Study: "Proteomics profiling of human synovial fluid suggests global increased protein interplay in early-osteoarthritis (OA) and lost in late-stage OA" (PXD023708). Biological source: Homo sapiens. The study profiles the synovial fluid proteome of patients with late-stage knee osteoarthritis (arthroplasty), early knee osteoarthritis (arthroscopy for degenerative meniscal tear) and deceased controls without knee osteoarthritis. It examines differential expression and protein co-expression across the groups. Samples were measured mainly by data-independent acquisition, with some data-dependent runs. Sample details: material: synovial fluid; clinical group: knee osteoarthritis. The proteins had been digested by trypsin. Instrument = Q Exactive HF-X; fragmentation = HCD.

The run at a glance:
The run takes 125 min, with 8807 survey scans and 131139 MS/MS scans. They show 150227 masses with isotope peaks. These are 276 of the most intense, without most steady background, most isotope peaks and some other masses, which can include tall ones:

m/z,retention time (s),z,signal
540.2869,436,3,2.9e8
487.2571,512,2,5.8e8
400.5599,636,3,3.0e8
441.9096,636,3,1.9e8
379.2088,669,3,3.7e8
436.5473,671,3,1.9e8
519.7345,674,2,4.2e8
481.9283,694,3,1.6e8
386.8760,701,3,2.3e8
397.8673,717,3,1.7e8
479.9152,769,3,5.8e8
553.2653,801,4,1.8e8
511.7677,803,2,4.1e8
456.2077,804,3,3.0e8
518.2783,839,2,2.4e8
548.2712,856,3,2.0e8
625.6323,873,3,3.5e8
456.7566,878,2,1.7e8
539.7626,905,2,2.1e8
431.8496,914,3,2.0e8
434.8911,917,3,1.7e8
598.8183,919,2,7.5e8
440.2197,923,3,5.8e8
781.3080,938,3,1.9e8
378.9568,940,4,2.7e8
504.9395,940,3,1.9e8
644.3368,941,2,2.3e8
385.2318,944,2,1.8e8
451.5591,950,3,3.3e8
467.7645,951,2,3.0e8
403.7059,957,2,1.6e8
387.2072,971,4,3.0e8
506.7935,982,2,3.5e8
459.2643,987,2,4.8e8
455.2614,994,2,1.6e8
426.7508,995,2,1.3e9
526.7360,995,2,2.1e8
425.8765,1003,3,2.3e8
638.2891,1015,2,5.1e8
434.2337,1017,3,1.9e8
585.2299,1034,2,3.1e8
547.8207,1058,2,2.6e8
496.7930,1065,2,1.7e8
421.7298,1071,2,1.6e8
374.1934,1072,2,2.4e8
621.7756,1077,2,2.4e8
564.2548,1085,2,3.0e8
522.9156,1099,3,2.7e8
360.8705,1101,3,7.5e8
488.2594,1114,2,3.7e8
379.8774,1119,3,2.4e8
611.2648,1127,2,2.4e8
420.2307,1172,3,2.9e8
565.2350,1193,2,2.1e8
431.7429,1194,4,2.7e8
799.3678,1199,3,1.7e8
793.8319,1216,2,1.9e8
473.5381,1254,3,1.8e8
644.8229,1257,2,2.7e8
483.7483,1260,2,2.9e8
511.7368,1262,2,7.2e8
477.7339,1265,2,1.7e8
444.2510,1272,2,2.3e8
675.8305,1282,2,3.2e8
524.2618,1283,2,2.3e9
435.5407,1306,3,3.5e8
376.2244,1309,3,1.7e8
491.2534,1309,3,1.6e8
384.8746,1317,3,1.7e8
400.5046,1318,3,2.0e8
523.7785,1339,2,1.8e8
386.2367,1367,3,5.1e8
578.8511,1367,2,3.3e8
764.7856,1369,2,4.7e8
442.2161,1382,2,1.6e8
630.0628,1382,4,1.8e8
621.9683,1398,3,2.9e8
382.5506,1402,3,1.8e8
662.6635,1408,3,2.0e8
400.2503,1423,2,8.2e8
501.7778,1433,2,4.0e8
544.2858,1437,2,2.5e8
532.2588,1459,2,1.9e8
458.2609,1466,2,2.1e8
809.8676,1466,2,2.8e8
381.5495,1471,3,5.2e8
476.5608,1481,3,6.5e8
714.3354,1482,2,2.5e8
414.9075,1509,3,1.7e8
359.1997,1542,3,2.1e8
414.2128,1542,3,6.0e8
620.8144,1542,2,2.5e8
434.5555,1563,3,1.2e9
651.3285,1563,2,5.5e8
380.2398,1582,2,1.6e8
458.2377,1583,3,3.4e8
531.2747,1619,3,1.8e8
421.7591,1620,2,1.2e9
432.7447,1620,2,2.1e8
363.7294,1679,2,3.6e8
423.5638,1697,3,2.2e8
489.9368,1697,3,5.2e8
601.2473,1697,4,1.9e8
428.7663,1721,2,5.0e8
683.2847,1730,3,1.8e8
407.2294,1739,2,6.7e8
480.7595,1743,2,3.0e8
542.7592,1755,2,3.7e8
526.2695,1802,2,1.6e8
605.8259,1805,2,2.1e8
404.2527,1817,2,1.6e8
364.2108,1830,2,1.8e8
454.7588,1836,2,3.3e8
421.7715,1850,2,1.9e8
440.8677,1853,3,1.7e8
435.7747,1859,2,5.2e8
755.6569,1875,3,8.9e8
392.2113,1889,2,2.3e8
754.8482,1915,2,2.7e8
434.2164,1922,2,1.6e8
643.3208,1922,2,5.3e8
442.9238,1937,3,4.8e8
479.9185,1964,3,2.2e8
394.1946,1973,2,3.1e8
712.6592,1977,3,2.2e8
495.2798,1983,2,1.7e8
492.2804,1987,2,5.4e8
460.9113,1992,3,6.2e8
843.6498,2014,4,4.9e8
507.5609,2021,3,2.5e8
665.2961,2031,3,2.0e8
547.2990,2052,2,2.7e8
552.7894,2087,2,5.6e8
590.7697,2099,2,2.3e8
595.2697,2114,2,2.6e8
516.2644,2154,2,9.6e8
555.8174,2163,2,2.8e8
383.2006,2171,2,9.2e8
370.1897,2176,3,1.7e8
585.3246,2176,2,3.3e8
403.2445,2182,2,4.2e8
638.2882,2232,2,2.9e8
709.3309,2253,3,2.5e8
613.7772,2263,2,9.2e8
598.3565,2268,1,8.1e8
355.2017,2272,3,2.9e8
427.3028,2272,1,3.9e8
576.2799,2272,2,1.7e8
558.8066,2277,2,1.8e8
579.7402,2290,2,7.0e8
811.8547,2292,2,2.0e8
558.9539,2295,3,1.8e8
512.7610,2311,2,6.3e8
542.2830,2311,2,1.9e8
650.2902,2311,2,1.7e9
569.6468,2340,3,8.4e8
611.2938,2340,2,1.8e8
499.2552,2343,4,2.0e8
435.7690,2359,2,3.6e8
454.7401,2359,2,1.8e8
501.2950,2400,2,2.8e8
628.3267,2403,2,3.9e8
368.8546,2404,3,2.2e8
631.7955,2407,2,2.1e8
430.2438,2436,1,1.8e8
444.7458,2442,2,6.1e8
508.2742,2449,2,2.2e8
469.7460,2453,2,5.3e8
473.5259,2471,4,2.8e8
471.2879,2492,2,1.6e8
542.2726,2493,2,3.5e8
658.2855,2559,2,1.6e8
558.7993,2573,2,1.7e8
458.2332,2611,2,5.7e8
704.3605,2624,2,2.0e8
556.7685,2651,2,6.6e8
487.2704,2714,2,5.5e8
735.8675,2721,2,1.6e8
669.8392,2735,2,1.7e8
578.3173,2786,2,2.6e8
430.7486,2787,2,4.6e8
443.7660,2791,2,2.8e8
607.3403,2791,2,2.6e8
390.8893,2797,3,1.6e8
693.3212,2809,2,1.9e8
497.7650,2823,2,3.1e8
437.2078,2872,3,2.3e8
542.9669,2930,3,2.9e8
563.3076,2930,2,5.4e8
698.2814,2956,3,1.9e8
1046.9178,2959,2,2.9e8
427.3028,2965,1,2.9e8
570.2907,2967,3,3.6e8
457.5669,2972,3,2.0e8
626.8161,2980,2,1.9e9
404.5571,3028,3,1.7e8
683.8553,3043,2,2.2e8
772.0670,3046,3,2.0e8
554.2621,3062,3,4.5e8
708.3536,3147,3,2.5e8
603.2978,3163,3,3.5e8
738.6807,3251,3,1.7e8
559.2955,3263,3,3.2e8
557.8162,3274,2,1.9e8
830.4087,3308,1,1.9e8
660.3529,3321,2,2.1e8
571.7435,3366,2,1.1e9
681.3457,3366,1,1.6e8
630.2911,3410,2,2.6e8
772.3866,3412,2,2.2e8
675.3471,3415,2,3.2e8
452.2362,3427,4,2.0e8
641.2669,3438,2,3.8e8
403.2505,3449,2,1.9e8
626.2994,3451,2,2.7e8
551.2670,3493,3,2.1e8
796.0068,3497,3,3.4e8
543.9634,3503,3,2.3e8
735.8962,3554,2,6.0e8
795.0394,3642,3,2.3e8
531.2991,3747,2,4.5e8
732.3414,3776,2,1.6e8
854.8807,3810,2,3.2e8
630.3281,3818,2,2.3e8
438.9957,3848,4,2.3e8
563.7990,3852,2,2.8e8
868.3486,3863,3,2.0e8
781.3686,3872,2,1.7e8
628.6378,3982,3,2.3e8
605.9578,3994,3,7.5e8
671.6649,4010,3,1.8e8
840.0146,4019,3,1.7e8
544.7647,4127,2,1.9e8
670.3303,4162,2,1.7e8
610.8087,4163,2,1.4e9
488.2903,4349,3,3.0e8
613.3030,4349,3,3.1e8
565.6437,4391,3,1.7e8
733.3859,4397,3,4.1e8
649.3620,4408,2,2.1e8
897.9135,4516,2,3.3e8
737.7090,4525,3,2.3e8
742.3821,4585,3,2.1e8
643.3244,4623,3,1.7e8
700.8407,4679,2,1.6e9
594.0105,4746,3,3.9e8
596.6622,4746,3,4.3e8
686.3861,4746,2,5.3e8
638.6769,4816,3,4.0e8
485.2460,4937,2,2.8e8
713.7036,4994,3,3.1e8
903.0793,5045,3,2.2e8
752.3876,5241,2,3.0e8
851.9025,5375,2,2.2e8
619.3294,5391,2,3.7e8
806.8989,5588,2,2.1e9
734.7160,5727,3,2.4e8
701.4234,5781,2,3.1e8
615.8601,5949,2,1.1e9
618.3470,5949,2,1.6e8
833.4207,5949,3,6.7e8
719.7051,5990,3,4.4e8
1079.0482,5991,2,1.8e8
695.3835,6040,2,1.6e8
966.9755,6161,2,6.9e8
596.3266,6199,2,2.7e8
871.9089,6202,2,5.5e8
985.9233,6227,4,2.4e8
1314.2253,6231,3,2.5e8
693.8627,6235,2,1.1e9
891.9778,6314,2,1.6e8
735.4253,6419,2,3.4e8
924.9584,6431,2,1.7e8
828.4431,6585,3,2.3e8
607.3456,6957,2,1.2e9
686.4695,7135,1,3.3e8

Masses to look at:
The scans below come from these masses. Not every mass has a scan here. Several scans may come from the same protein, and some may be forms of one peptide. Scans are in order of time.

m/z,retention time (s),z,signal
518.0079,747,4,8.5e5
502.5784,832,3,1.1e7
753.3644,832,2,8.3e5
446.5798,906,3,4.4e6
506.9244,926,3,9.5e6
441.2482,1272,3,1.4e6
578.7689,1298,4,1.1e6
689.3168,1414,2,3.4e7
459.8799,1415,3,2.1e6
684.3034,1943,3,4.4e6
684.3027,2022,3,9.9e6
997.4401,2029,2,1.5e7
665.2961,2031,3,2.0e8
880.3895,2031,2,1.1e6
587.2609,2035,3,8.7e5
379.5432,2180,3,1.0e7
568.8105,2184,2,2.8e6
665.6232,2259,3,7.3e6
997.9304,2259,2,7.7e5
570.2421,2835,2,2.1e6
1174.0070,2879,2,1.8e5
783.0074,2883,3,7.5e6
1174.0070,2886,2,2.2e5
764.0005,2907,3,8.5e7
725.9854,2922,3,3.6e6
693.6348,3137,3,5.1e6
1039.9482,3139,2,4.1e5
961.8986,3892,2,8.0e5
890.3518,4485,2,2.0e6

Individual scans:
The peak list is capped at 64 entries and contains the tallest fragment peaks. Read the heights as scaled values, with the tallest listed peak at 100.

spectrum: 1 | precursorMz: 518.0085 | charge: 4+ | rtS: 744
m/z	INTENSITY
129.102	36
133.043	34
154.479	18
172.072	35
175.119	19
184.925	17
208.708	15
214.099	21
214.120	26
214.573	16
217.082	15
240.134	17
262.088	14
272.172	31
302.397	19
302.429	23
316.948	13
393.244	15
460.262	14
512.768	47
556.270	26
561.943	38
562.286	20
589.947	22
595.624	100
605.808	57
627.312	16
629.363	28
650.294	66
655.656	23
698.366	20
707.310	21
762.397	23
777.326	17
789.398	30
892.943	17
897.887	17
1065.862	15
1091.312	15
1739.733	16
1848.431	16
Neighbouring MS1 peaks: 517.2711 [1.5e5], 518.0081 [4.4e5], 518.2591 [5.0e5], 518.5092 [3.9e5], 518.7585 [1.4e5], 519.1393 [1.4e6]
Labelled peaks:
ion	m/z
y1 +R	175.119
y2 +P	272.172
y9^2	512.768
y10^2 +W	605.808
y11^2 +K[+57.0215]	698.366
y12^2 +Q	762.397
y13^3 +C[+57.0215]	561.943
y14^2 +T	892.943
y14^3	595.624
b2 +NG	172.072
immonium C(cam)	133.043
Top candidate: NGITC[+57.0215]QK[+57.0215]WSSTSPHRPR, probability 90%

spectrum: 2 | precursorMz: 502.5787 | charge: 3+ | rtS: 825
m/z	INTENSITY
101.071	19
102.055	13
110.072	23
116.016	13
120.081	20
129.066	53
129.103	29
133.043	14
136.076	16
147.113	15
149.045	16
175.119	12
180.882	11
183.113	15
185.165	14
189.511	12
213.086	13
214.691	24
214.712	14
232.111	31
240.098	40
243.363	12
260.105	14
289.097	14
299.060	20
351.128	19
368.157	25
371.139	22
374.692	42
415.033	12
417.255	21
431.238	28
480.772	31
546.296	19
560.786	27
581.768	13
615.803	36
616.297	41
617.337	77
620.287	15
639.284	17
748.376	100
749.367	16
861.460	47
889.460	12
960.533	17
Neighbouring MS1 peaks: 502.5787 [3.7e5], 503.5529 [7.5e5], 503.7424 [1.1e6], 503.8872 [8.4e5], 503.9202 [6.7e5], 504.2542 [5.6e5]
Labelled peaks:
ion	m/z
y1 +K	147.113
y3 +NR	417.255
y4 +E	546.296
y5 +A	617.337
y6 +M	748.376
y6^2	374.692
y7 +I	861.460
y7^2	431.238
y8 +V	960.533
y8^2	480.772
y9^2 +C[+57.0215]	560.786
y1-H2O	129.103
y10-H2O^2	615.803
y10-NH3^2	616.297
b2-H2O	240.098
b3-H2O	368.157
a1	102.055
internal C[+57.0215]V-CO	232.111
internal C[+57.0215]V	260.105
internal QC[+57.0215]	289.097
immonium Q	101.071
immonium C(cam)	133.043
Top candidate: EQQC[+57.0215]VIMAENRK, probability 99%

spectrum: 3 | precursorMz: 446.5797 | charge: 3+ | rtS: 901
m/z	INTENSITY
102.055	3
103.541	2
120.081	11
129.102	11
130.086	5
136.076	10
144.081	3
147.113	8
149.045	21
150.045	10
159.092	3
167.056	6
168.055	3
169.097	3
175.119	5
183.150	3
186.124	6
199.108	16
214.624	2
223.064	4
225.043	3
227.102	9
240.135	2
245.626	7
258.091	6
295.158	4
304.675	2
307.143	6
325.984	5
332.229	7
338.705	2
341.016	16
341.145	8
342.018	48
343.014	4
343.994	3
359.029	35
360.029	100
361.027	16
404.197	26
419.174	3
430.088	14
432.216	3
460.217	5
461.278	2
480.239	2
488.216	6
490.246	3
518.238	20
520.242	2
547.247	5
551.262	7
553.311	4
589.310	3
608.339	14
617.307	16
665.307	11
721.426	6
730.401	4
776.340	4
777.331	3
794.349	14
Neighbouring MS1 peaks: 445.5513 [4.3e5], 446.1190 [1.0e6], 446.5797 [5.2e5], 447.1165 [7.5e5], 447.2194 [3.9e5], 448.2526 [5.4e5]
Labelled peaks:
ion	m/z
y1 +K	147.113
y2 +K[+57.0215]	332.229
y3 +E	461.278
y4 +F	608.339
y4^2	304.675
y5 +L	721.426
b3 +M[+15.9949]RD	419.174
b4 +V	518.238
b5 +V	617.307
b6 +L	730.401
y1-H2O	129.102
y1-NH3	130.086
b5-CH4SO	553.311
a4	490.246
a5	589.310
immonium E	102.055
immonium F	120.081
Top candidate: M[+15.9949]RDVVLFEK[+57.0215]K, probability 75%; none of these, probability 25%

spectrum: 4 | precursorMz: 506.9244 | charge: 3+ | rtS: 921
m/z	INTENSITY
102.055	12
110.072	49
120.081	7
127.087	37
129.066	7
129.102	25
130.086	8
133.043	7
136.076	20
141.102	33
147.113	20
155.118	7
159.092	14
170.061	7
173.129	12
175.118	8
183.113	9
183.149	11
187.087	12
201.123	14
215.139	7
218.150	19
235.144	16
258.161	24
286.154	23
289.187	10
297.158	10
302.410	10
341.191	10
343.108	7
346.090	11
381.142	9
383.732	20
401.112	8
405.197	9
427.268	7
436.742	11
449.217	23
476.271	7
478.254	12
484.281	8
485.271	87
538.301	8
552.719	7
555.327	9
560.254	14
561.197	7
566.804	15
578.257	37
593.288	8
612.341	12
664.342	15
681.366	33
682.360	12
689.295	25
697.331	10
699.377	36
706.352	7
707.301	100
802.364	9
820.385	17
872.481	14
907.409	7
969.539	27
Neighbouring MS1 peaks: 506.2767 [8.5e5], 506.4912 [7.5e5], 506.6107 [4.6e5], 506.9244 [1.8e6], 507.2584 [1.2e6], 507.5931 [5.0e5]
Labelled peaks:
ion	m/z
y1 +K	147.113
y2 +A	218.150
y3 +A	289.187
y4 +C[+57.0215]	449.217
y5 +E	578.257
y6 +E	707.301
y7 +I	820.385
y8 +S	907.409
b3 +K[+57.0215]QL	427.268
b4 +G	484.281
b5 +A	555.327
b6 +G	612.341
b7 +S	699.377
y1-H2O	129.102
y1-NH3	130.086
y2-NH3	201.123
y5-H2O	560.254
y6-H2O	689.295
y7-H2O	802.364
b2-NH3	297.158
b5-NH3	538.301
b7-H2O	681.366
b7-NH3	682.360
b7-H2O^2	341.191
internal GA	129.066
immonium E	102.055
immonium C(cam)	133.043
Top candidate: K[+57.0215]QLGAGSIEEC[+57.0215]AAK, probability 45%; [+57.0215]-KQLGAGSIEEC[+57.0215]AAK, probability 25%; none of these, probability 30%
Same sequence; the site is what is uncertain.

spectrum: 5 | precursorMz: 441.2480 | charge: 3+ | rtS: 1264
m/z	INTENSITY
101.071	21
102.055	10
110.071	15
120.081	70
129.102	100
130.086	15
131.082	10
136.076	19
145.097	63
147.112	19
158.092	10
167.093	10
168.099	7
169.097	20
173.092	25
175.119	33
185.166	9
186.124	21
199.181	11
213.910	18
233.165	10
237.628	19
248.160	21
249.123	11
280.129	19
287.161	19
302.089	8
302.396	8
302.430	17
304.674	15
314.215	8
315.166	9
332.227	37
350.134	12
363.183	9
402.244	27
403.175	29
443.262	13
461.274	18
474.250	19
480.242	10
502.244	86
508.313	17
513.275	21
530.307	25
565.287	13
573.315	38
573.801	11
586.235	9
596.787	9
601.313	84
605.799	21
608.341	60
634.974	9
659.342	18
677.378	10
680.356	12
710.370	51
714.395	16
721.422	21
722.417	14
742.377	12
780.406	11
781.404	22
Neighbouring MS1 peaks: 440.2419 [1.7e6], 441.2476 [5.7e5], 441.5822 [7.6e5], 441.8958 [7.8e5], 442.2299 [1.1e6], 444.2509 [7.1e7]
Labelled peaks:
ion	m/z
y1 +K	147.112
y2 +K[+57.0215]	332.227
y3 +E	461.274
y4 +F	608.341
y4^2	304.674
y5 +L	721.422
b3 +MRD	403.175
b4 +V	502.244
b5 +V	601.313
b6 +L	714.395
y1-H2O	129.102
y1-NH3	130.086
y3-H2O	443.262
a4	474.250
a5	573.315
immonium E	102.055
immonium F	120.081
Top candidate: MRDVVLFEK[+57.0215]K, probability 75%; none of these, probability 25%

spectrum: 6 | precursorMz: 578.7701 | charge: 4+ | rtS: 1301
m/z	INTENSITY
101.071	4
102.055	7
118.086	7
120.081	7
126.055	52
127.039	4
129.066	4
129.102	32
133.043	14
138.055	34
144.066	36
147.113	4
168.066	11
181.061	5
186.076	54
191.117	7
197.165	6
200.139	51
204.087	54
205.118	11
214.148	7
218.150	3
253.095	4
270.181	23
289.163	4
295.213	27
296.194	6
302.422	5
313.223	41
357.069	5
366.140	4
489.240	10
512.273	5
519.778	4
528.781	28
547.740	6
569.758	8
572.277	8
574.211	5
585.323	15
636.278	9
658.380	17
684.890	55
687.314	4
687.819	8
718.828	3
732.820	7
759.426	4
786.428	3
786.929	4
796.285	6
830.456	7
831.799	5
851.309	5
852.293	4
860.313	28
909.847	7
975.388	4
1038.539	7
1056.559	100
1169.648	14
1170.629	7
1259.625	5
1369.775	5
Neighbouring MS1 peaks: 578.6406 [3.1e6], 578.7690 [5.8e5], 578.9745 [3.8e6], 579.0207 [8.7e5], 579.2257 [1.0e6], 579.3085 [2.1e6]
Labelled peaks:
ion	m/z
y2 +NR	289.163
y4 +AE	489.240
y5 +M[+15.9949]	636.278
b1 +[+57.0215]-A	129.066
b11^2	732.820
y5-CH4SO	572.277
a1	101.071
immonium E	102.055
immonium F	120.081
immonium C(cam)	133.043
Top candidate: [+57.0215]-AFQYHSKEQQC[+57.0215]VIM[+15.9949]AENR, probability 20%; AFQYHSK[+57.0215]EQQC[+57.0215]VIM[+15.9949]AENR, probability 10%; AFQYH[+57.0215]SKEQQC[+57.0215]VIM[+15.9949]AENR, probability 5%; none of these, probability 65%
Same sequence; the site is what is uncertain.

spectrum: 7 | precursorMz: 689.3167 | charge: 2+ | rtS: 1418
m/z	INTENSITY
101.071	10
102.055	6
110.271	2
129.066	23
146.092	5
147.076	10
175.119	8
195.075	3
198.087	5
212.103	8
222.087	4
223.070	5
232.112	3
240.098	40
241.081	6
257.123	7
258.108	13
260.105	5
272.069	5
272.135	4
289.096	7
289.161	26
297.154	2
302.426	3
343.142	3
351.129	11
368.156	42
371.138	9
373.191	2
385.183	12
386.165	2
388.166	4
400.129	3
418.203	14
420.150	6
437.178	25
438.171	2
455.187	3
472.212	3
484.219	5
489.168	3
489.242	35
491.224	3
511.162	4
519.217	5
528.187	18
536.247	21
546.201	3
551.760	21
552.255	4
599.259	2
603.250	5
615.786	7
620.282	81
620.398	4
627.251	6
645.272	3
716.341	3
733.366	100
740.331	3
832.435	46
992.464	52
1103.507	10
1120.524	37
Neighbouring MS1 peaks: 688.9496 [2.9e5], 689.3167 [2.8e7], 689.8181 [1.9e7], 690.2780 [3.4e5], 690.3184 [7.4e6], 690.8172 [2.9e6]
Against scan 2, the neutral mass is about 128.10 Da lighter. Moved by the same mass: scan 2's y3 to 289.161 (y2 here), y4 to 418.203 (y3 here), y5 to 489.242 (y4 here), y6 to 620.282 (y5 here), y7 to 733.366 (y6 here).
Labelled peaks:
ion	m/z
y1 +R	175.119
y2 +N	289.161
y3 +E	418.203
y4 +A	489.242
y5 +M	620.282
y6 +I	733.366
y7 +V	832.435
y8 +C[+57.0215]	992.464
y9 +Q	1120.524
b2 +EQ	258.108
b3 +Q	386.165
b4 +C[+57.0215]	546.201
b5 +V	645.272
y2-NH3	272.135
y4-NH3	472.212
y5-NH3	603.250
y6-NH3	716.341
y9-NH3	1103.507
y9-H2O^2	551.760
y9-NH3^2	552.255
y10-H2O^2	615.786
b2-H2O	240.098
b2-NH3	241.081
b3-H2O	368.156
b4-H2O	528.187
b5-H2O	627.251
a1	102.055
internal C[+57.0215]V-CO	232.112
internal QQ	257.123
internal C[+57.0215]V	260.105
internal QC[+57.0215]	289.096
internal C[+57.0215]VI	373.191
internal QC[+57.0215]V	388.166
immonium Q	101.071
Top candidate: EQQC[+57.0215]VIMAENR, probability 99%

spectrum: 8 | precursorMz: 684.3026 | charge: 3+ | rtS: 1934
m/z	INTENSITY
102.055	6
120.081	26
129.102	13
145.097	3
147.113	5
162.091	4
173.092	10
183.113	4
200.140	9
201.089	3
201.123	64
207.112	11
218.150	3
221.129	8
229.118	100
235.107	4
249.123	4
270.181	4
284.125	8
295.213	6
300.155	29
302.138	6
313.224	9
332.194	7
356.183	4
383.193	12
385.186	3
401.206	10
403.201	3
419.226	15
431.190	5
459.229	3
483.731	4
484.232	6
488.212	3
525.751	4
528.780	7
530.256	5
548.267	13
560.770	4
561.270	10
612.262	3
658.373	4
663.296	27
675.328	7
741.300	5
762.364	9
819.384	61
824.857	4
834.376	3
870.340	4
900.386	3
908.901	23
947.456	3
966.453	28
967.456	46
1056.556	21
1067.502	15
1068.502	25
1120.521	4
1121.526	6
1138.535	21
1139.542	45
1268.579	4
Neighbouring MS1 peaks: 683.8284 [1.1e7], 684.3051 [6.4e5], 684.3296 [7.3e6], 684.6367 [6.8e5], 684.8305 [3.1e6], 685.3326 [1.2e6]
Labelled peaks:
ion	m/z
y4	612.262
y5 +E	741.300
y6 +E	870.340
y13^2	824.857
y15^2 +PA	908.901
b2 +FS	235.107
b4 +PA	403.201
y15-NH3^2	900.386
b4-H2O	385.186
a2	207.112
immonium E	102.055
immonium F	120.081
Top candidate: FSPATH[+57.0215]PSEGLEENYC[+57.0215]R, probability 25%; FSPATHPSE[+57.0215]GLEENYC[+57.0215]R, probability 5%; none of these, probability 70%
Same sequence; the site is what is uncertain.

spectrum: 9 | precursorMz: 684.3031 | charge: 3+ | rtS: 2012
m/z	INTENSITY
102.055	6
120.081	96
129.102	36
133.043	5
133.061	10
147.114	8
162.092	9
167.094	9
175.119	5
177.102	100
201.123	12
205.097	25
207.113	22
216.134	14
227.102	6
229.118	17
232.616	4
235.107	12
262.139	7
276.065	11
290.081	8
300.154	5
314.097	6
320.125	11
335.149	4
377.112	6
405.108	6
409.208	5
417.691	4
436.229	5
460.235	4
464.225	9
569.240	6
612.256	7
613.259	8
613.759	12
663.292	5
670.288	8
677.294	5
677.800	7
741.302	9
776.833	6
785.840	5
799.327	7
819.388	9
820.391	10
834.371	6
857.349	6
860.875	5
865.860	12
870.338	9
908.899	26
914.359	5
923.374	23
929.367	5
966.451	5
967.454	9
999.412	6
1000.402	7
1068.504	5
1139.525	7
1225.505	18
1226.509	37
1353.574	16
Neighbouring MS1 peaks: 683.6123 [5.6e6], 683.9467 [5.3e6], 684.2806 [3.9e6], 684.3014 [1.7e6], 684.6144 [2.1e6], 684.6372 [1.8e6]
Labelled peaks:
ion	m/z
y1 +R	175.119
y2 +C[+57.0215]	335.149
y4 +NY	612.256
y5 +E	741.302
y6 +E	870.338
y11	1353.574
y11^2	677.294
y15^2	908.899
b2 +FS	235.107
a2	207.113
internal EGL	300.154
internal PATH[+57.0215]	464.225
immonium E	102.055
immonium F	120.081
immonium C(cam)	133.043
y11^2 M+1	677.800
Top candidate: FSPATH[+57.0215]PSEGLEENYC[+57.0215]R, probability 35%; none of these, probability 65%

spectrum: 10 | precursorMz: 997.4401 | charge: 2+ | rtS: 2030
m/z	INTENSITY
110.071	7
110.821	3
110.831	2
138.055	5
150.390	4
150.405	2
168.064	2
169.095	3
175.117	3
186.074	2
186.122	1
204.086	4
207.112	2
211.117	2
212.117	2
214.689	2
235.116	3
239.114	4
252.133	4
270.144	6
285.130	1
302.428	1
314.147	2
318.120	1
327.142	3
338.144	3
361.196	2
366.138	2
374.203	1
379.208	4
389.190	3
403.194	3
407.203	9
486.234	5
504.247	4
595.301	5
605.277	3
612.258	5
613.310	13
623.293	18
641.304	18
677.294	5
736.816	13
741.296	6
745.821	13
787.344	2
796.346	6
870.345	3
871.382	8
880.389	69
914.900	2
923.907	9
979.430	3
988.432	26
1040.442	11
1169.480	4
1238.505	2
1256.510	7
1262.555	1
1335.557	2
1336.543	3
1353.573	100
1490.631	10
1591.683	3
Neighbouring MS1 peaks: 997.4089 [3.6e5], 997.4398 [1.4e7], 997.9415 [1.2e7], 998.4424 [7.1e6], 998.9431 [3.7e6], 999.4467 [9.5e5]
Labelled peaks:
ion	m/z
y1 +R	175.117
y4 +NYC[+57.0215]	612.258
y5 +E	741.296
y6 +E	870.345
y8 +GL	1040.442
y9 +E	1169.480
y10 +S	1256.510
y11 +P	1353.573
y11^2	677.294
y12 +H	1490.631
y12^2	745.821
y13 +T	1591.683
y13^2	796.346
y15^2 +PA	880.389
y16^2 +S	923.907
b4	403.194
b5 +T	504.247
b6 +H	641.304
y2-NH3	318.120
y10-H2O	1238.505
y11-H2O	1335.557
y11-NH3	1336.543
y12-H2O^2	736.816
y13-H2O^2	787.344
y15-H2O^2	871.382
y16-H2O^2	914.900
b3-H2O	314.147
b5-H2O	486.234
b6-H2O	623.293
a2	207.112
a6	613.310
parent-H2O^2	988.432
internal PA	169.095
internal TH-CO	211.117
internal TH	239.114
internal PAT-H2O	252.133
internal PAT	270.144
internal PATH	407.203
immonium H	110.071
Top candidate: FSPATHPSEGLEENYC[+57.0215]R, probability 99%

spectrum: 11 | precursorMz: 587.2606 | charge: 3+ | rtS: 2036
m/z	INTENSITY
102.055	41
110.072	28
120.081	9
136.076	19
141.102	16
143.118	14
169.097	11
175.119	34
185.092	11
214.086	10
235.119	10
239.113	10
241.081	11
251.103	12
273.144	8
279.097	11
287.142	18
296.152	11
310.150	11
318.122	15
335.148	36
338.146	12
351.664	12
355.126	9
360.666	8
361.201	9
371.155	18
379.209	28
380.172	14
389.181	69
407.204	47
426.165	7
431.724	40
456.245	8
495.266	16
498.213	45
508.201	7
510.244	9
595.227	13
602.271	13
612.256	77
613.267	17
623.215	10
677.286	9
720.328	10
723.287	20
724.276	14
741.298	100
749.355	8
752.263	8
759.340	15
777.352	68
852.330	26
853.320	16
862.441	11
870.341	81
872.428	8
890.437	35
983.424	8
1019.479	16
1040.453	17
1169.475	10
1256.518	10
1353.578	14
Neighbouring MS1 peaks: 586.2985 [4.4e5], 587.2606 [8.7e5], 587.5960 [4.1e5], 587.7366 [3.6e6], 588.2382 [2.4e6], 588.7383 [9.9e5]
Compared with scan 10, this peptide measures about 234.11 Da lighter. Shared peaks include that scan's y4, y5, y6, y8, y9, y10, y11 and y11^2. Moved by the same mass: scan 10's b6 to 407.204 (b4 here).
Labelled peaks:
ion	m/z
y1 +R	175.119
y2 +C[+57.0215]	335.148
y3 +Y	498.213
y4 +N	612.256
y5 +E	741.298
y5^2	371.155
y6 +E	870.341
y7 +L	983.424
y8 +G	1040.453
y9 +E	1169.475
y10 +S	1256.518
y11 +P	1353.578
y11^2	677.286
b2 +PA	169.097
b4 +TH	407.204
b6^2 +PS	296.152
b7 +E	720.328
b7^2	360.666
b8 +G	777.352
b8^2	389.181
b9 +L	890.437
b10 +E	1019.479
b10^2	510.244
y2-NH3	318.122
y4-NH3	595.227
y5-H2O	723.287
y5-NH3	724.276
y6-H2O	852.330
y6-NH3	853.320
b6-H2O^2	287.142
b7-H2O^2	351.664
b8-H2O	759.340
b8-H2O^2	380.172
b9-H2O	872.428
a2	141.102
a4	379.209
a8	749.355
a9	862.441
internal PS	185.092
internal HP	235.119
internal TH	239.113
internal ATH	310.150
immonium E	102.055
immonium H	110.072
immonium Y	136.076
Top candidate: PATHPSEGLEENYC[+57.0215]R, probability 99%

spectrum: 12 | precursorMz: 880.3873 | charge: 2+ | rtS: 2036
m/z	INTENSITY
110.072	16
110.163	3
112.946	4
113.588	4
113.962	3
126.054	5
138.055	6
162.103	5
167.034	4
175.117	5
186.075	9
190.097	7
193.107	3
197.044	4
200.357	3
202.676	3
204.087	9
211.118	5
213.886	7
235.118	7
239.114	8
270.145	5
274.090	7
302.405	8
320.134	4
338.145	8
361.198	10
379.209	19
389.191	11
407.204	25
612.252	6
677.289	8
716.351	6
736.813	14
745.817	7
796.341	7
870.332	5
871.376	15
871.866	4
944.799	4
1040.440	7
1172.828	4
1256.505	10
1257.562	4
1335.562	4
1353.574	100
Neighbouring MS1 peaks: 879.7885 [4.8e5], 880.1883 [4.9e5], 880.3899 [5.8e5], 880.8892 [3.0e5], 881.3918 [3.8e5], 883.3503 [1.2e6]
Same neutral mass as scan 11, at another charge and at about the same time. The peaks in common include that scan's b4, y1, y4, y6, y8, y10, y11 and y11^2.
Labelled peaks:
ion	m/z
y1 +R	175.117
y4 +NYC[+57.0215]	612.252
y6 +EE	870.332
y8 +GL	1040.440
y10 +SE	1256.505
y11 +P	1353.574
y11^2	677.289
y12^2 +H	745.817
y13^2 +T	796.341
b3 +PAT	270.145
b4 +H	407.204
y11-H2O	1335.562
y12-H2O^2	736.813
b4-H2O	389.191
a4	379.209
parent-H2O^2	871.376
parent-NH3^2	871.866
internal TH-CO	211.118
internal HP	235.118
internal TH	239.114
immonium H	110.072
Top candidate: PATHPSEGLEENYC[+57.0215]R, probability 99%

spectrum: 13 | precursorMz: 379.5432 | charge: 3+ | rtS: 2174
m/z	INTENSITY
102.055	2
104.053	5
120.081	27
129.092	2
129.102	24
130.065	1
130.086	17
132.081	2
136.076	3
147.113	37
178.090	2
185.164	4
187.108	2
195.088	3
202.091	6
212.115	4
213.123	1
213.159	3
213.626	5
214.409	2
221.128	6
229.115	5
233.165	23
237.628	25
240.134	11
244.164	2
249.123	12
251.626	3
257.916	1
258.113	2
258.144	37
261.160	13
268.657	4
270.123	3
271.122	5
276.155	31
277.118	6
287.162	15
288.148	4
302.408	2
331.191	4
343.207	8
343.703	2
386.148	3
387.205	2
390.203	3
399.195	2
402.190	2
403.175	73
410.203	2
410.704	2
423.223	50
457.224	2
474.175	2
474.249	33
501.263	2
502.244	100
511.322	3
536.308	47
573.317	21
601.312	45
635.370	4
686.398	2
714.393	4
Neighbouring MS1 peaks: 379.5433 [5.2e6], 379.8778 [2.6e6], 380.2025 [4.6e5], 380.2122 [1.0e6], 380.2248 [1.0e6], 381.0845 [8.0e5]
Labelled peaks:
ion	m/z
y1 +K	147.113
y2 +E	276.155
y3 +F	423.223
y3^2	212.115
y4 +L	536.308
y4^2	268.657
y5 +V	635.370
b2 +MR	288.148
b3 +D	403.175
b3^2	202.091
b4 +V	502.244
b4^2	251.626
b5 +V	601.312
b6 +L	714.393
y1-H2O	129.102
y1-NH3	130.086
y2-H2O	258.144
b2-NH3	271.122
b3-NH3	386.148
a4	474.249
a5	573.317
a6	686.398
internal VL-CO	185.164
internal VL	213.159
internal LF-CO	233.165
internal FE-CO	249.123
internal LF	261.160
internal FE	277.118
internal LFE	390.203
immonium E	102.055
immonium M	104.053
immonium F	120.081
Top candidate: MRDVVLFEK, probability 99%

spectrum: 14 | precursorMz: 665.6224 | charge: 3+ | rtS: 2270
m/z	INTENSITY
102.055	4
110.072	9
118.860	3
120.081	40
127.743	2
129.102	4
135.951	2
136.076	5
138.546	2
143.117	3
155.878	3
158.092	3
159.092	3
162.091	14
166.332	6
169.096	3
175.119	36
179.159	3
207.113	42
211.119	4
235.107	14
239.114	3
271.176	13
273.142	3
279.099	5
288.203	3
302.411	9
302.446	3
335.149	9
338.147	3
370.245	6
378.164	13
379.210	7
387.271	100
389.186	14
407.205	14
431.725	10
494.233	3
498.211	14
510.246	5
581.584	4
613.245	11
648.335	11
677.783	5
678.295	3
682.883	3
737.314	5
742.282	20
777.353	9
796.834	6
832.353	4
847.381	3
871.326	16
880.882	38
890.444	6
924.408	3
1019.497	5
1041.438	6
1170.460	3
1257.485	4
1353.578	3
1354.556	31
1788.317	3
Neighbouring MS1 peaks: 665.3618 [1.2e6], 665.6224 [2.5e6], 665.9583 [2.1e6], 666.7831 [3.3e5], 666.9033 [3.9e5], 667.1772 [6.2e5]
Against scan 10, this peptide measures about 0.98 Da heavier. Recurring here: that scan's y1. Moved by the same mass: that scan's y4 to 613.245, y5 to 742.282, y6 to 871.326, y8 to 1041.438, y9 to 1170.460.
Labelled peaks:
ion	m/z
y1 +R	175.119
y2 +C[+57.0215]	335.149
y3 +Y	498.211
y4 +N[+0.9840]	613.245
y5 +E	742.282
y6 +E	871.326
y8 +GL	1041.438
y9 +E	1170.460
y11 +PS	1354.556
y11^2	677.783
y13^2 +TH	796.834
y14^2 +A	832.353
y15^2 +P	880.882
y16^2 +S	924.408
b2 +FS	235.107
y1-NH3	158.092
y12-H2O^2	737.314
a2	207.113
internal PA	169.096
internal TH-CO	211.119
internal TH	239.114
internal N[+0.9840]Y	279.099
internal PATH	407.205
immonium E	102.055
immonium H	110.072
immonium F	120.081
immonium Y	136.076
Top candidate: FSPATHPSEGLEEN[+0.9840]YC[+57.0215]R, probability 99%

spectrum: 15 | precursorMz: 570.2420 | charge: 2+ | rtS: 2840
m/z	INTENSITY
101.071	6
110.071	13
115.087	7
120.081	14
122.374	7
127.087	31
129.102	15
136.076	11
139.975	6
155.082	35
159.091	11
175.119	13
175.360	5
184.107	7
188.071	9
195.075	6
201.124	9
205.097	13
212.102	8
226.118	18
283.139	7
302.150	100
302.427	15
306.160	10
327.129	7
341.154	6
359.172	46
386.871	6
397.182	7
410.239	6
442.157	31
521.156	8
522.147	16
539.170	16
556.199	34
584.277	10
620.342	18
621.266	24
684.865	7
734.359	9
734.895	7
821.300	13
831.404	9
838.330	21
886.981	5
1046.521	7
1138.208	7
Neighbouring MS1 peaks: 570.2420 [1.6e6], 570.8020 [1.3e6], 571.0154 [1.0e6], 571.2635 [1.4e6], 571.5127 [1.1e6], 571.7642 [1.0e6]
Labelled peaks:
ion	m/z
y1 +W	205.097
y2 +P	302.150
y3 +G	359.172
y5 +PQ	584.277
b2 +NP	212.102
b3 +D	327.129
b5 +ND	556.199
b8 +PQG	838.330
b2-NH3	195.075
b5-NH3	539.170
b8-NH3	821.300
a2	184.107
internal GP-CO	127.087
internal GP	155.082
internal PQ	226.118
internal PQG	283.139
internal PDND	442.157
immonium Q	101.071
immonium W	159.091
Top candidate: NPDNDPQGPW, probability 99%

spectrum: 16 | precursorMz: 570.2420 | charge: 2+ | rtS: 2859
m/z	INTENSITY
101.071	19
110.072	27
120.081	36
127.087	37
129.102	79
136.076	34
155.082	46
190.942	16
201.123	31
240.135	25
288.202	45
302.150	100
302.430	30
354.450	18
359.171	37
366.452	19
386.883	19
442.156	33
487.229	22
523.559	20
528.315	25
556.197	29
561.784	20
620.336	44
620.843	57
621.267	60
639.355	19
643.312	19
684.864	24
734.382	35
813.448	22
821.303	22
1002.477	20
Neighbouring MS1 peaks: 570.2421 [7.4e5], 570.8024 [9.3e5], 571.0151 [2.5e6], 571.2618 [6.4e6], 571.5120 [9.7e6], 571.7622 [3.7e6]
Same precursor as scan 15 and at about the same time. The peaks in common include scan 15's b5, y2 and y3.
Labelled peaks:
ion	m/z
y2 +PW	302.150
y3 +G	359.171
y4 +Q	487.229
b5	556.197
b8-NH3	821.303
immonium Q	101.071
Top candidate: NPDNDPQGPW, probability 85%; none of these, probability 15%

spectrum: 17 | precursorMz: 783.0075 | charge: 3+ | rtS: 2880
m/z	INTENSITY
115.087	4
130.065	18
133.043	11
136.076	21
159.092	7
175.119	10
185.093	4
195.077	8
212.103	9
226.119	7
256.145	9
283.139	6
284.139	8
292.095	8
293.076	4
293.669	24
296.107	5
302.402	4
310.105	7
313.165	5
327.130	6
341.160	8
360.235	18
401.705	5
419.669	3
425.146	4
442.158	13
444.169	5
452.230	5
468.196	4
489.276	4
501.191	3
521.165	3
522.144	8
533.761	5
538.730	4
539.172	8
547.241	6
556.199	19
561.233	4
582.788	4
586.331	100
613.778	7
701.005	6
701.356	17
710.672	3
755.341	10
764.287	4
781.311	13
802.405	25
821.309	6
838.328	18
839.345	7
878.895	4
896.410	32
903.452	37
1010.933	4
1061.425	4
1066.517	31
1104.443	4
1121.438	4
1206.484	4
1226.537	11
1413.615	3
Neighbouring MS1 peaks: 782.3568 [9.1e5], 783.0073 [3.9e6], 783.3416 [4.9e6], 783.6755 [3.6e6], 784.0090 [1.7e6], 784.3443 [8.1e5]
Compared with scan 15, the neutral mass is about 1207.53 Da heavier. The peaks in common include that scan's b2, b3, b5 and b8.
Labelled peaks:
ion	m/z
y1 +R	175.119
y2 +K[+57.0215]	360.235
y3 +E	489.276
y4 +P	586.331
y4^2	293.669
y5 +D	701.356
y6 +T	802.405
y6^2	401.705
y7 +T	903.452
y7^2	452.230
y8 +Y	1066.517
y8^2	533.761
y9 +C[+57.0215]	1226.537
y9^2	613.778
y11^2 +PW	755.341
y14^2 +PQG	896.410
y16^2 +ND	1010.933
b2 +NP	212.103
b3 +D	327.130
b5 +ND	556.199
b7 +PQ	781.311
b8 +G	838.328
b2-NH3	195.077
b3-NH3	310.105
b5-NH3	539.172
b7-NH3	764.287
b8-NH3	821.309
b10-NH3	1104.443
internal PQ	226.119
internal PW-CO	256.145
internal PQG	283.139
internal PW	284.139
internal GPW	341.160
internal C[+57.0215]YT	425.146
internal PDND	442.158
internal PWC[+57.0215]	444.169
internal GPWC[+57.0215]	501.191
immonium C(cam)	133.043
immonium Y	136.076
immonium W	159.092
Top candidate: NPDNDPQGPWC[+57.0215]YTTDPEK[+57.0215]R, probability 85%; none of these, probability 15%

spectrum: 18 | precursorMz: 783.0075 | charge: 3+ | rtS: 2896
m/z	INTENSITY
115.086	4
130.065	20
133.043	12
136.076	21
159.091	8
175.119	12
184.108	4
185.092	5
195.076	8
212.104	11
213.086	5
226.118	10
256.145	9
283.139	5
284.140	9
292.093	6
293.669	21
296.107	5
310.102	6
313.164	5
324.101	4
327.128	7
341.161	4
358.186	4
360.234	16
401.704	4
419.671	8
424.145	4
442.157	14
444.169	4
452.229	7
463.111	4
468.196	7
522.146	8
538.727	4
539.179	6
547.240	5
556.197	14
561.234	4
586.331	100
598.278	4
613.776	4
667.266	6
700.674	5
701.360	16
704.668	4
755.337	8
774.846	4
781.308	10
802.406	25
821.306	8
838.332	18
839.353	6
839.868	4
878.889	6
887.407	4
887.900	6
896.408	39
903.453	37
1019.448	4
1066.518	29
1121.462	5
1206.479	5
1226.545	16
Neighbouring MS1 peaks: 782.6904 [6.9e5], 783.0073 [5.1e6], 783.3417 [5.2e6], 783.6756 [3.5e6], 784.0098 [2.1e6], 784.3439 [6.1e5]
Same precursor as scan 17 and at about the same time. Shared peaks include that scan's y6^2, y7, y7^2, y8, y9, y9^2, y11^2 and y14^2.
Labelled peaks:
ion	m/z
y1 +R	175.119
y2 +K[+57.0215]	360.234
y4 +PE	586.331
y4^2	293.669
y5 +D	701.360
y6 +T	802.406
y6^2	401.704
y7 +T	903.453
y7^2	452.229
y8 +Y	1066.518
y9 +C[+57.0215]	1226.545
y9^2	613.776
y11^2 +PW	755.337
y14^2 +PQG	896.408
b2 +NP	212.104
b3 +D	327.128
b5 +ND	556.197
b7 +PQ	781.308
b8 +G	838.332
b10 +PW	1121.462
y12-H2O^2	774.846
y14-H2O^2	887.407
y14-NH3^2	887.900
b2-NH3	195.076
b3-NH3	310.102
b4-NH3	424.145
b5-NH3	539.179
b8-NH3	821.306
a2	184.108
internal PD-CO	185.092
internal PD	213.086
internal PQ	226.118
internal PW-CO	256.145
internal PQG	283.139
internal PW	284.140
internal C[+57.0215]Y-CO	296.107
internal C[+57.0215]Y	324.101
internal GPW	341.161
internal PDND	442.157
internal PWC[+57.0215]	444.169
internal PDNDPQ	667.266
immonium C(cam)	133.043
immonium Y	136.076
immonium W	159.091
Top candidate: NPDNDPQGPWC[+57.0215]YTTDPEK[+57.0215]R, probability 70%; none of these, probability 30%

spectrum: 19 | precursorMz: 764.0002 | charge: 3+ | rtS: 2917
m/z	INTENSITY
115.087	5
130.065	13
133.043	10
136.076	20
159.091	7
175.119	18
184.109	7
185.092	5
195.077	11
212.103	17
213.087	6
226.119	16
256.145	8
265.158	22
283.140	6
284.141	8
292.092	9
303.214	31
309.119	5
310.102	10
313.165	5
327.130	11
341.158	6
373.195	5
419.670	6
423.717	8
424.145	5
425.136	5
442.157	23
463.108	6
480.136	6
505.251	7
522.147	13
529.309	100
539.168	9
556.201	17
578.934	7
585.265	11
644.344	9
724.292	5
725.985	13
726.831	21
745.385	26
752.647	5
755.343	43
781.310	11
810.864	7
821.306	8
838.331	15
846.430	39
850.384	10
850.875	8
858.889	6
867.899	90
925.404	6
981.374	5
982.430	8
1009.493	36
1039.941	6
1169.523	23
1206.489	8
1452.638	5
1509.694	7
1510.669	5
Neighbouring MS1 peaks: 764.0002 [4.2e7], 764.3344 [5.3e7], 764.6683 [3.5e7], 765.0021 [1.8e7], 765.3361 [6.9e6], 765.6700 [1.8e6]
Relative to scan 17, this peptide measures about 57.02 Da lighter. Shared peaks include that scan's b2, b3, b5, b7, b8 and y1. Moved by the same mass, divided by the ion's charge: that scan's y2 to 303.214, y4 to 529.309, y4^2 to 265.158, y6 to 745.385, y6^2 to 373.195.
Labelled peaks:
ion	m/z
y1 +R	175.119
y2 +K	303.214
y4 +PE	529.309
y4^2	265.158
y6 +TD	745.385
y6^2	373.195
y7 +T	846.430
y7^2	423.717
y8 +Y	1009.493
y8^2	505.251
y9 +C[+57.0215]	1169.523
y9^2	585.265
y11^2 +PW	726.831
y12^2 +G	755.343
y14^2 +PQ	867.899
y15^2 +D	925.404
y16^2 +N	982.430
y17^2 +D	1039.941
y18^3 +P	725.985
b2 +NP	212.103
b3 +D	327.130
b5 +ND	556.201
b7 +PQ	781.310
b8 +G	838.331
y13-NH3^2	810.864
y14-H2O^2	858.889
b2-NH3	195.077
b3-H2O	309.119
b3-NH3	310.102
b4-NH3	424.145
b5-NH3	539.168
b8-NH3	821.306
a2	184.109
internal PD-CO	185.092
internal PD	213.087
internal PQ	226.119
internal PW-CO	256.145
internal PQG	283.140
internal PW	284.141
internal GPW	341.158
internal PDND	442.157
immonium C(cam)	133.043
immonium Y	136.076
immonium W	159.091
Top candidate: NPDNDPQGPWC[+57.0215]YTTDPEKR, probability 99%

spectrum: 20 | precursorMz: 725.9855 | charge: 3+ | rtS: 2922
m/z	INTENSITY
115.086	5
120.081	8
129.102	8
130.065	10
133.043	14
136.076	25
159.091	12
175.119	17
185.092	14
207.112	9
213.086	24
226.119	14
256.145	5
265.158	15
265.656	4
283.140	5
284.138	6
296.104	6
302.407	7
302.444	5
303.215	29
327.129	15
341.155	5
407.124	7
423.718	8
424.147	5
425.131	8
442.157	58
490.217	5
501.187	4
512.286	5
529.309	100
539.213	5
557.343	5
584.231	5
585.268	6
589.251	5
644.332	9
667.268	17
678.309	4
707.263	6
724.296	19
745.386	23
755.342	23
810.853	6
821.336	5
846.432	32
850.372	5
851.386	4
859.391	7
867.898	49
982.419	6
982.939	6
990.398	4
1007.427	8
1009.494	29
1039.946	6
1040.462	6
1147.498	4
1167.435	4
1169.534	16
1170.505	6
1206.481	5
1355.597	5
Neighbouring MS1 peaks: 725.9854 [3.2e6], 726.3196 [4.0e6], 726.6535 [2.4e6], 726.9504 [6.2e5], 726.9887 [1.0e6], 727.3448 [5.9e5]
Relative to scan 19, this peptide measures about 114.04 Da lighter. Recurring here: that scan's y7^2, y8, y9, y9^2, y12^2, y14^2, y16^2 and y17^2. Moved by the same mass: that scan's b3 to 213.086 (b2 here), b5 to 442.157 (b4 here), b7 to 667.268 (b6 here), b8 to 724.296 (b7 here).
Labelled peaks:
ion	m/z
y1 +R	175.119
y2 +K	303.215
y4 +PE	529.309
y4^2	265.158
y5 +D	644.332
y6 +T	745.386
y7 +T	846.432
y7^2	423.718
y8 +Y	1009.494
y9 +C[+57.0215]	1169.534
y9^2	585.268
y10 +W	1355.597
y10^2	678.309
y12^2 +GP	755.342
y14^2 +PQ	867.898
y16^2 +ND	982.419
y17^2 +D	1039.946
b2 +PD	213.086
b3 +N	327.129
b4 +D	442.157
b5 +P	539.213
b6 +Q	667.268
b7 +G	724.296
b8 +P	821.336
b9 +W	1007.427
b10 +C[+57.0215]	1167.435
y4-NH3	512.286
y13-NH3^2	810.853
y14-NH3^2	859.391
b4-H2O	424.147
b4-NH3	425.131
b7-NH3	707.263
b9-NH3	990.398
a2	185.092
internal PQ	226.119
internal PW-CO	256.145
internal PQG	283.140
internal PW	284.138
immonium C(cam)	133.043
immonium Y	136.076
immonium W	159.091
Top candidate: PDNDPQGPWC[+57.0215]YTTDPEKR, probability 99%

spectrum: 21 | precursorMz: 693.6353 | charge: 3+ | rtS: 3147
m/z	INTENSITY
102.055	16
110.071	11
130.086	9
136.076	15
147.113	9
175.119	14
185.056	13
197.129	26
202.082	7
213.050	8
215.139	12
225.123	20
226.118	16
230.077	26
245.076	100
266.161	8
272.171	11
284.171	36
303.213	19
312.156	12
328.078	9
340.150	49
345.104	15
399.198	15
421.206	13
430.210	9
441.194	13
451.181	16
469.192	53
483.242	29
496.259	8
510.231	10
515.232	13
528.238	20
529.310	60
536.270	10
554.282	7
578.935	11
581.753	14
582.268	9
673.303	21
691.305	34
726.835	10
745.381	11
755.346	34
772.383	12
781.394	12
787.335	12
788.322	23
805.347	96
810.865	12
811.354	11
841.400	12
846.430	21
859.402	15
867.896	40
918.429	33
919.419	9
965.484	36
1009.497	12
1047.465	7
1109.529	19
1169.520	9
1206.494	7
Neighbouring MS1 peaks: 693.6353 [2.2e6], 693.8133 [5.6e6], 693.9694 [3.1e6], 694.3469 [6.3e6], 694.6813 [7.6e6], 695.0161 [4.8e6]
Compared with scan 20, this peptide measures about 97.05 Da lighter. Shared peaks include scan 20's y2, y4, y6, y7, y8, y9, y12^2 and y14^2. Moved by the same mass: that scan's b3 to 230.077 (b2 here), b4 to 345.104 (b3 here).
Labelled peaks:
ion	m/z
y1 +R	175.119
y2 +K	303.213
y4 +PE	529.310
y6 +TD	745.381
y7 +T	846.430
y8 +Y	1009.497
y9 +C[+57.0215]	1169.520
y11^2 +PW	726.835
y12^2 +G	755.346
y14^2 +PQ	867.896
y14^3	578.935
b2 +DN	230.077
b3 +D	345.104
y13-NH3^2	810.865
b2-NH3	213.050
b3-NH3	328.078
a2	202.082
immonium E	102.055
immonium Y	136.076
Top candidate: DNDPQGPWC[+57.0215]YTTDPEKR, probability 99%

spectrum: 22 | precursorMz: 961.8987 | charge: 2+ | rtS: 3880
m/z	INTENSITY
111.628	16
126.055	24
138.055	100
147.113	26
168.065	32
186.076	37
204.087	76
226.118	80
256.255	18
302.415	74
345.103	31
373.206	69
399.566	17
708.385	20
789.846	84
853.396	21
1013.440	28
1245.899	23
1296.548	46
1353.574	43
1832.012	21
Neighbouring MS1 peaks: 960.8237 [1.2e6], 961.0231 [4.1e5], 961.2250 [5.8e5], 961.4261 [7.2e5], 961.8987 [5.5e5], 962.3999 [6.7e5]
Relative to scan 21, the neutral mass is about 156.10 Da lighter. The peaks in common include that scan's b3. Moved by the same mass, divided by the ion's charge: that scan's y2 to 147.113 (y1 here), y4 to 373.206 (y3 here), y8 to 853.396 (y7 here), y14^2 to 789.846 (y13^2 here).
Labelled peaks:
ion	m/z
y1 +K	147.113
y3 +PE	373.206
y7	853.396
y10 +PWC[+57.0215]	1296.548
y11 +G	1353.574
y13^2 +PQ	789.846
b3 +DND	345.103
Top candidate: DNDPQGPWC[+57.0215]YTTDPEK, probability 90%

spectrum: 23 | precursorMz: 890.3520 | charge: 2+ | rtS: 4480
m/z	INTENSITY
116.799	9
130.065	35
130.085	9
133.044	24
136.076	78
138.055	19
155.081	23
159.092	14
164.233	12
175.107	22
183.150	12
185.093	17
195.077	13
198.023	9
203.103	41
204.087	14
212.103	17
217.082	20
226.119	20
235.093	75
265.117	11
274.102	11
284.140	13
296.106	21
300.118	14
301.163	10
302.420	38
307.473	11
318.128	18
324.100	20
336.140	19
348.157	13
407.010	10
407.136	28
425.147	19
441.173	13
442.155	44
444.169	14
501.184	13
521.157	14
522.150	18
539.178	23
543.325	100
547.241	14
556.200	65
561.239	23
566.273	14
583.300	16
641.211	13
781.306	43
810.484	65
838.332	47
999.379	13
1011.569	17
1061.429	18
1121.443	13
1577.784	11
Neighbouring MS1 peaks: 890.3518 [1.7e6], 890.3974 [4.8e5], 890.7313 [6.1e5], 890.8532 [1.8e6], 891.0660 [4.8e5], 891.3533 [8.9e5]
Against scan 19, this peptide measures about 510.29 Da lighter. Recurring here: scan 19's b2, b5, b7 and b8. Shifted by that mass: scan 19's y6 to 235.093 (y2 here), y7 to 336.140 (y3 here).
Labelled peaks:
ion	m/z
y2 +TD	235.093
y3 +T	336.140
y8	999.379
b2 +NP	212.103
b4 +DN	441.173
b5 +D	556.200
b7 +PQ	781.306
b8 +G	838.332
y2-H2O	217.082
y3-H2O	318.128
b2-NH3	195.077
b5-NH3	539.178
internal C[+57.0215]YT-H2O	407.136
internal C[+57.0215]YT	425.147
internal PDND	442.155
internal PWC[+57.0215]	444.169
internal PQGPW	566.273
immonium C(cam)	133.044
immonium Y	136.076
immonium W	159.092
Top candidate: NPDNDPQGPWC[+57.0215]YTTD, probability 99%

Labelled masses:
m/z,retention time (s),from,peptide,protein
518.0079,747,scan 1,NGITC[+57.0215]QK[+57.0215]WSSTSPHRPR,PLG
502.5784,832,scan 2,EQQC[+57.0215]VIMAENRK,PLG (or a close relative)
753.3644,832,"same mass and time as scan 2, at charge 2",EQQC[+57.0215]VIMAENRK,PLG (or a close relative)
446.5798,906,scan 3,M[+15.9949]RDVVLFEK[+57.0215]K (uncertain),"PLG, if the peptide is right"
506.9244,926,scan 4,K[+57.0215]QLGAGSIEEC[+57.0215]AAK (only a guess),"PLG, if the peptide is right"
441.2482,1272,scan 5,MRDVVLFEK[+57.0215]K (uncertain),"PLG, if the peptide is right"
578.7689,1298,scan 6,[+57.0215]-AFQYHSKEQQC[+57.0215]VIM[+15.9949]AENR (only a guess),"PLG (or a close relative), if the peptide is right"
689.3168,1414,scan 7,EQQC[+57.0215]VIMAENR,PLG (or a close relative)
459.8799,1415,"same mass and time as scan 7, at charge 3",EQQC[+57.0215]VIMAENR,PLG (or a close relative)
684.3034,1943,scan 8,FSPATH[+57.0215]PSEGLEENYC[+57.0215]R (only a guess),"PLG, if the peptide is right"
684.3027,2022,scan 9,FSPATH[+57.0215]PSEGLEENYC[+57.0215]R (only a guess),"PLG, if the peptide is right"
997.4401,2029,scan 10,FSPATHPSEGLEENYC[+57.0215]R,PLG
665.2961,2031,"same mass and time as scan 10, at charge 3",FSPATHPSEGLEENYC[+57.0215]R,PLG
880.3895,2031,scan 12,PATHPSEGLEENYC[+57.0215]R,PLG
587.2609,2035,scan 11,PATHPSEGLEENYC[+57.0215]R,PLG
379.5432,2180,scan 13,MRDVVLFEK,PLG (or a close relative)
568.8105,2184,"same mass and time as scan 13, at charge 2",MRDVVLFEK,PLG (or a close relative)
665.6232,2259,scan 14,FSPATHPSEGLEEN[+0.9840]YC[+57.0215]R,PLG
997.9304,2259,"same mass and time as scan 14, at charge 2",FSPATHPSEGLEEN[+0.9840]YC[+57.0215]R,PLG
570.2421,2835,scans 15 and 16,NPDNDPQGPW,PLG
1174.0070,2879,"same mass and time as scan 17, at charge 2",NPDNDPQGPWC[+57.0215]YTTDPEK[+57.0215]R,PLG
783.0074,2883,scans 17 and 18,NPDNDPQGPWC[+57.0215]YTTDPEK[+57.0215]R,PLG
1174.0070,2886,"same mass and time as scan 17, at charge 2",NPDNDPQGPWC[+57.0215]YTTDPEK[+57.0215]R,PLG
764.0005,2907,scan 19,NPDNDPQGPWC[+57.0215]YTTDPEKR,PLG
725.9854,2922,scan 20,PDNDPQGPWC[+57.0215]YTTDPEKR,PLG
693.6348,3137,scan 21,DNDPQGPWC[+57.0215]YTTDPEKR,PLG
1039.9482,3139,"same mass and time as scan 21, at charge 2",DNDPQGPWC[+57.0215]YTTDPEKR,PLG
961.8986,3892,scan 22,DNDPQGPWC[+57.0215]YTTDPEK,PLG
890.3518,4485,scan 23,NPDNDPQGPWC[+57.0215]YTTD,PLG

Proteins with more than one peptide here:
- Scans 1, 2, 7, 10, 11, 12, 13, 14, 15, 16, 17, 19, 20, 21, 22 and 23: 12 peptides of Plasminogen (PLG, P00747). These scans cover residues 70-81, 88-96 and 120-172 of its 810 residues. 3 of the peptides could also come from a close relative. Scans 3, 4, 5, 6, 8, 9 and 18 may belong here too.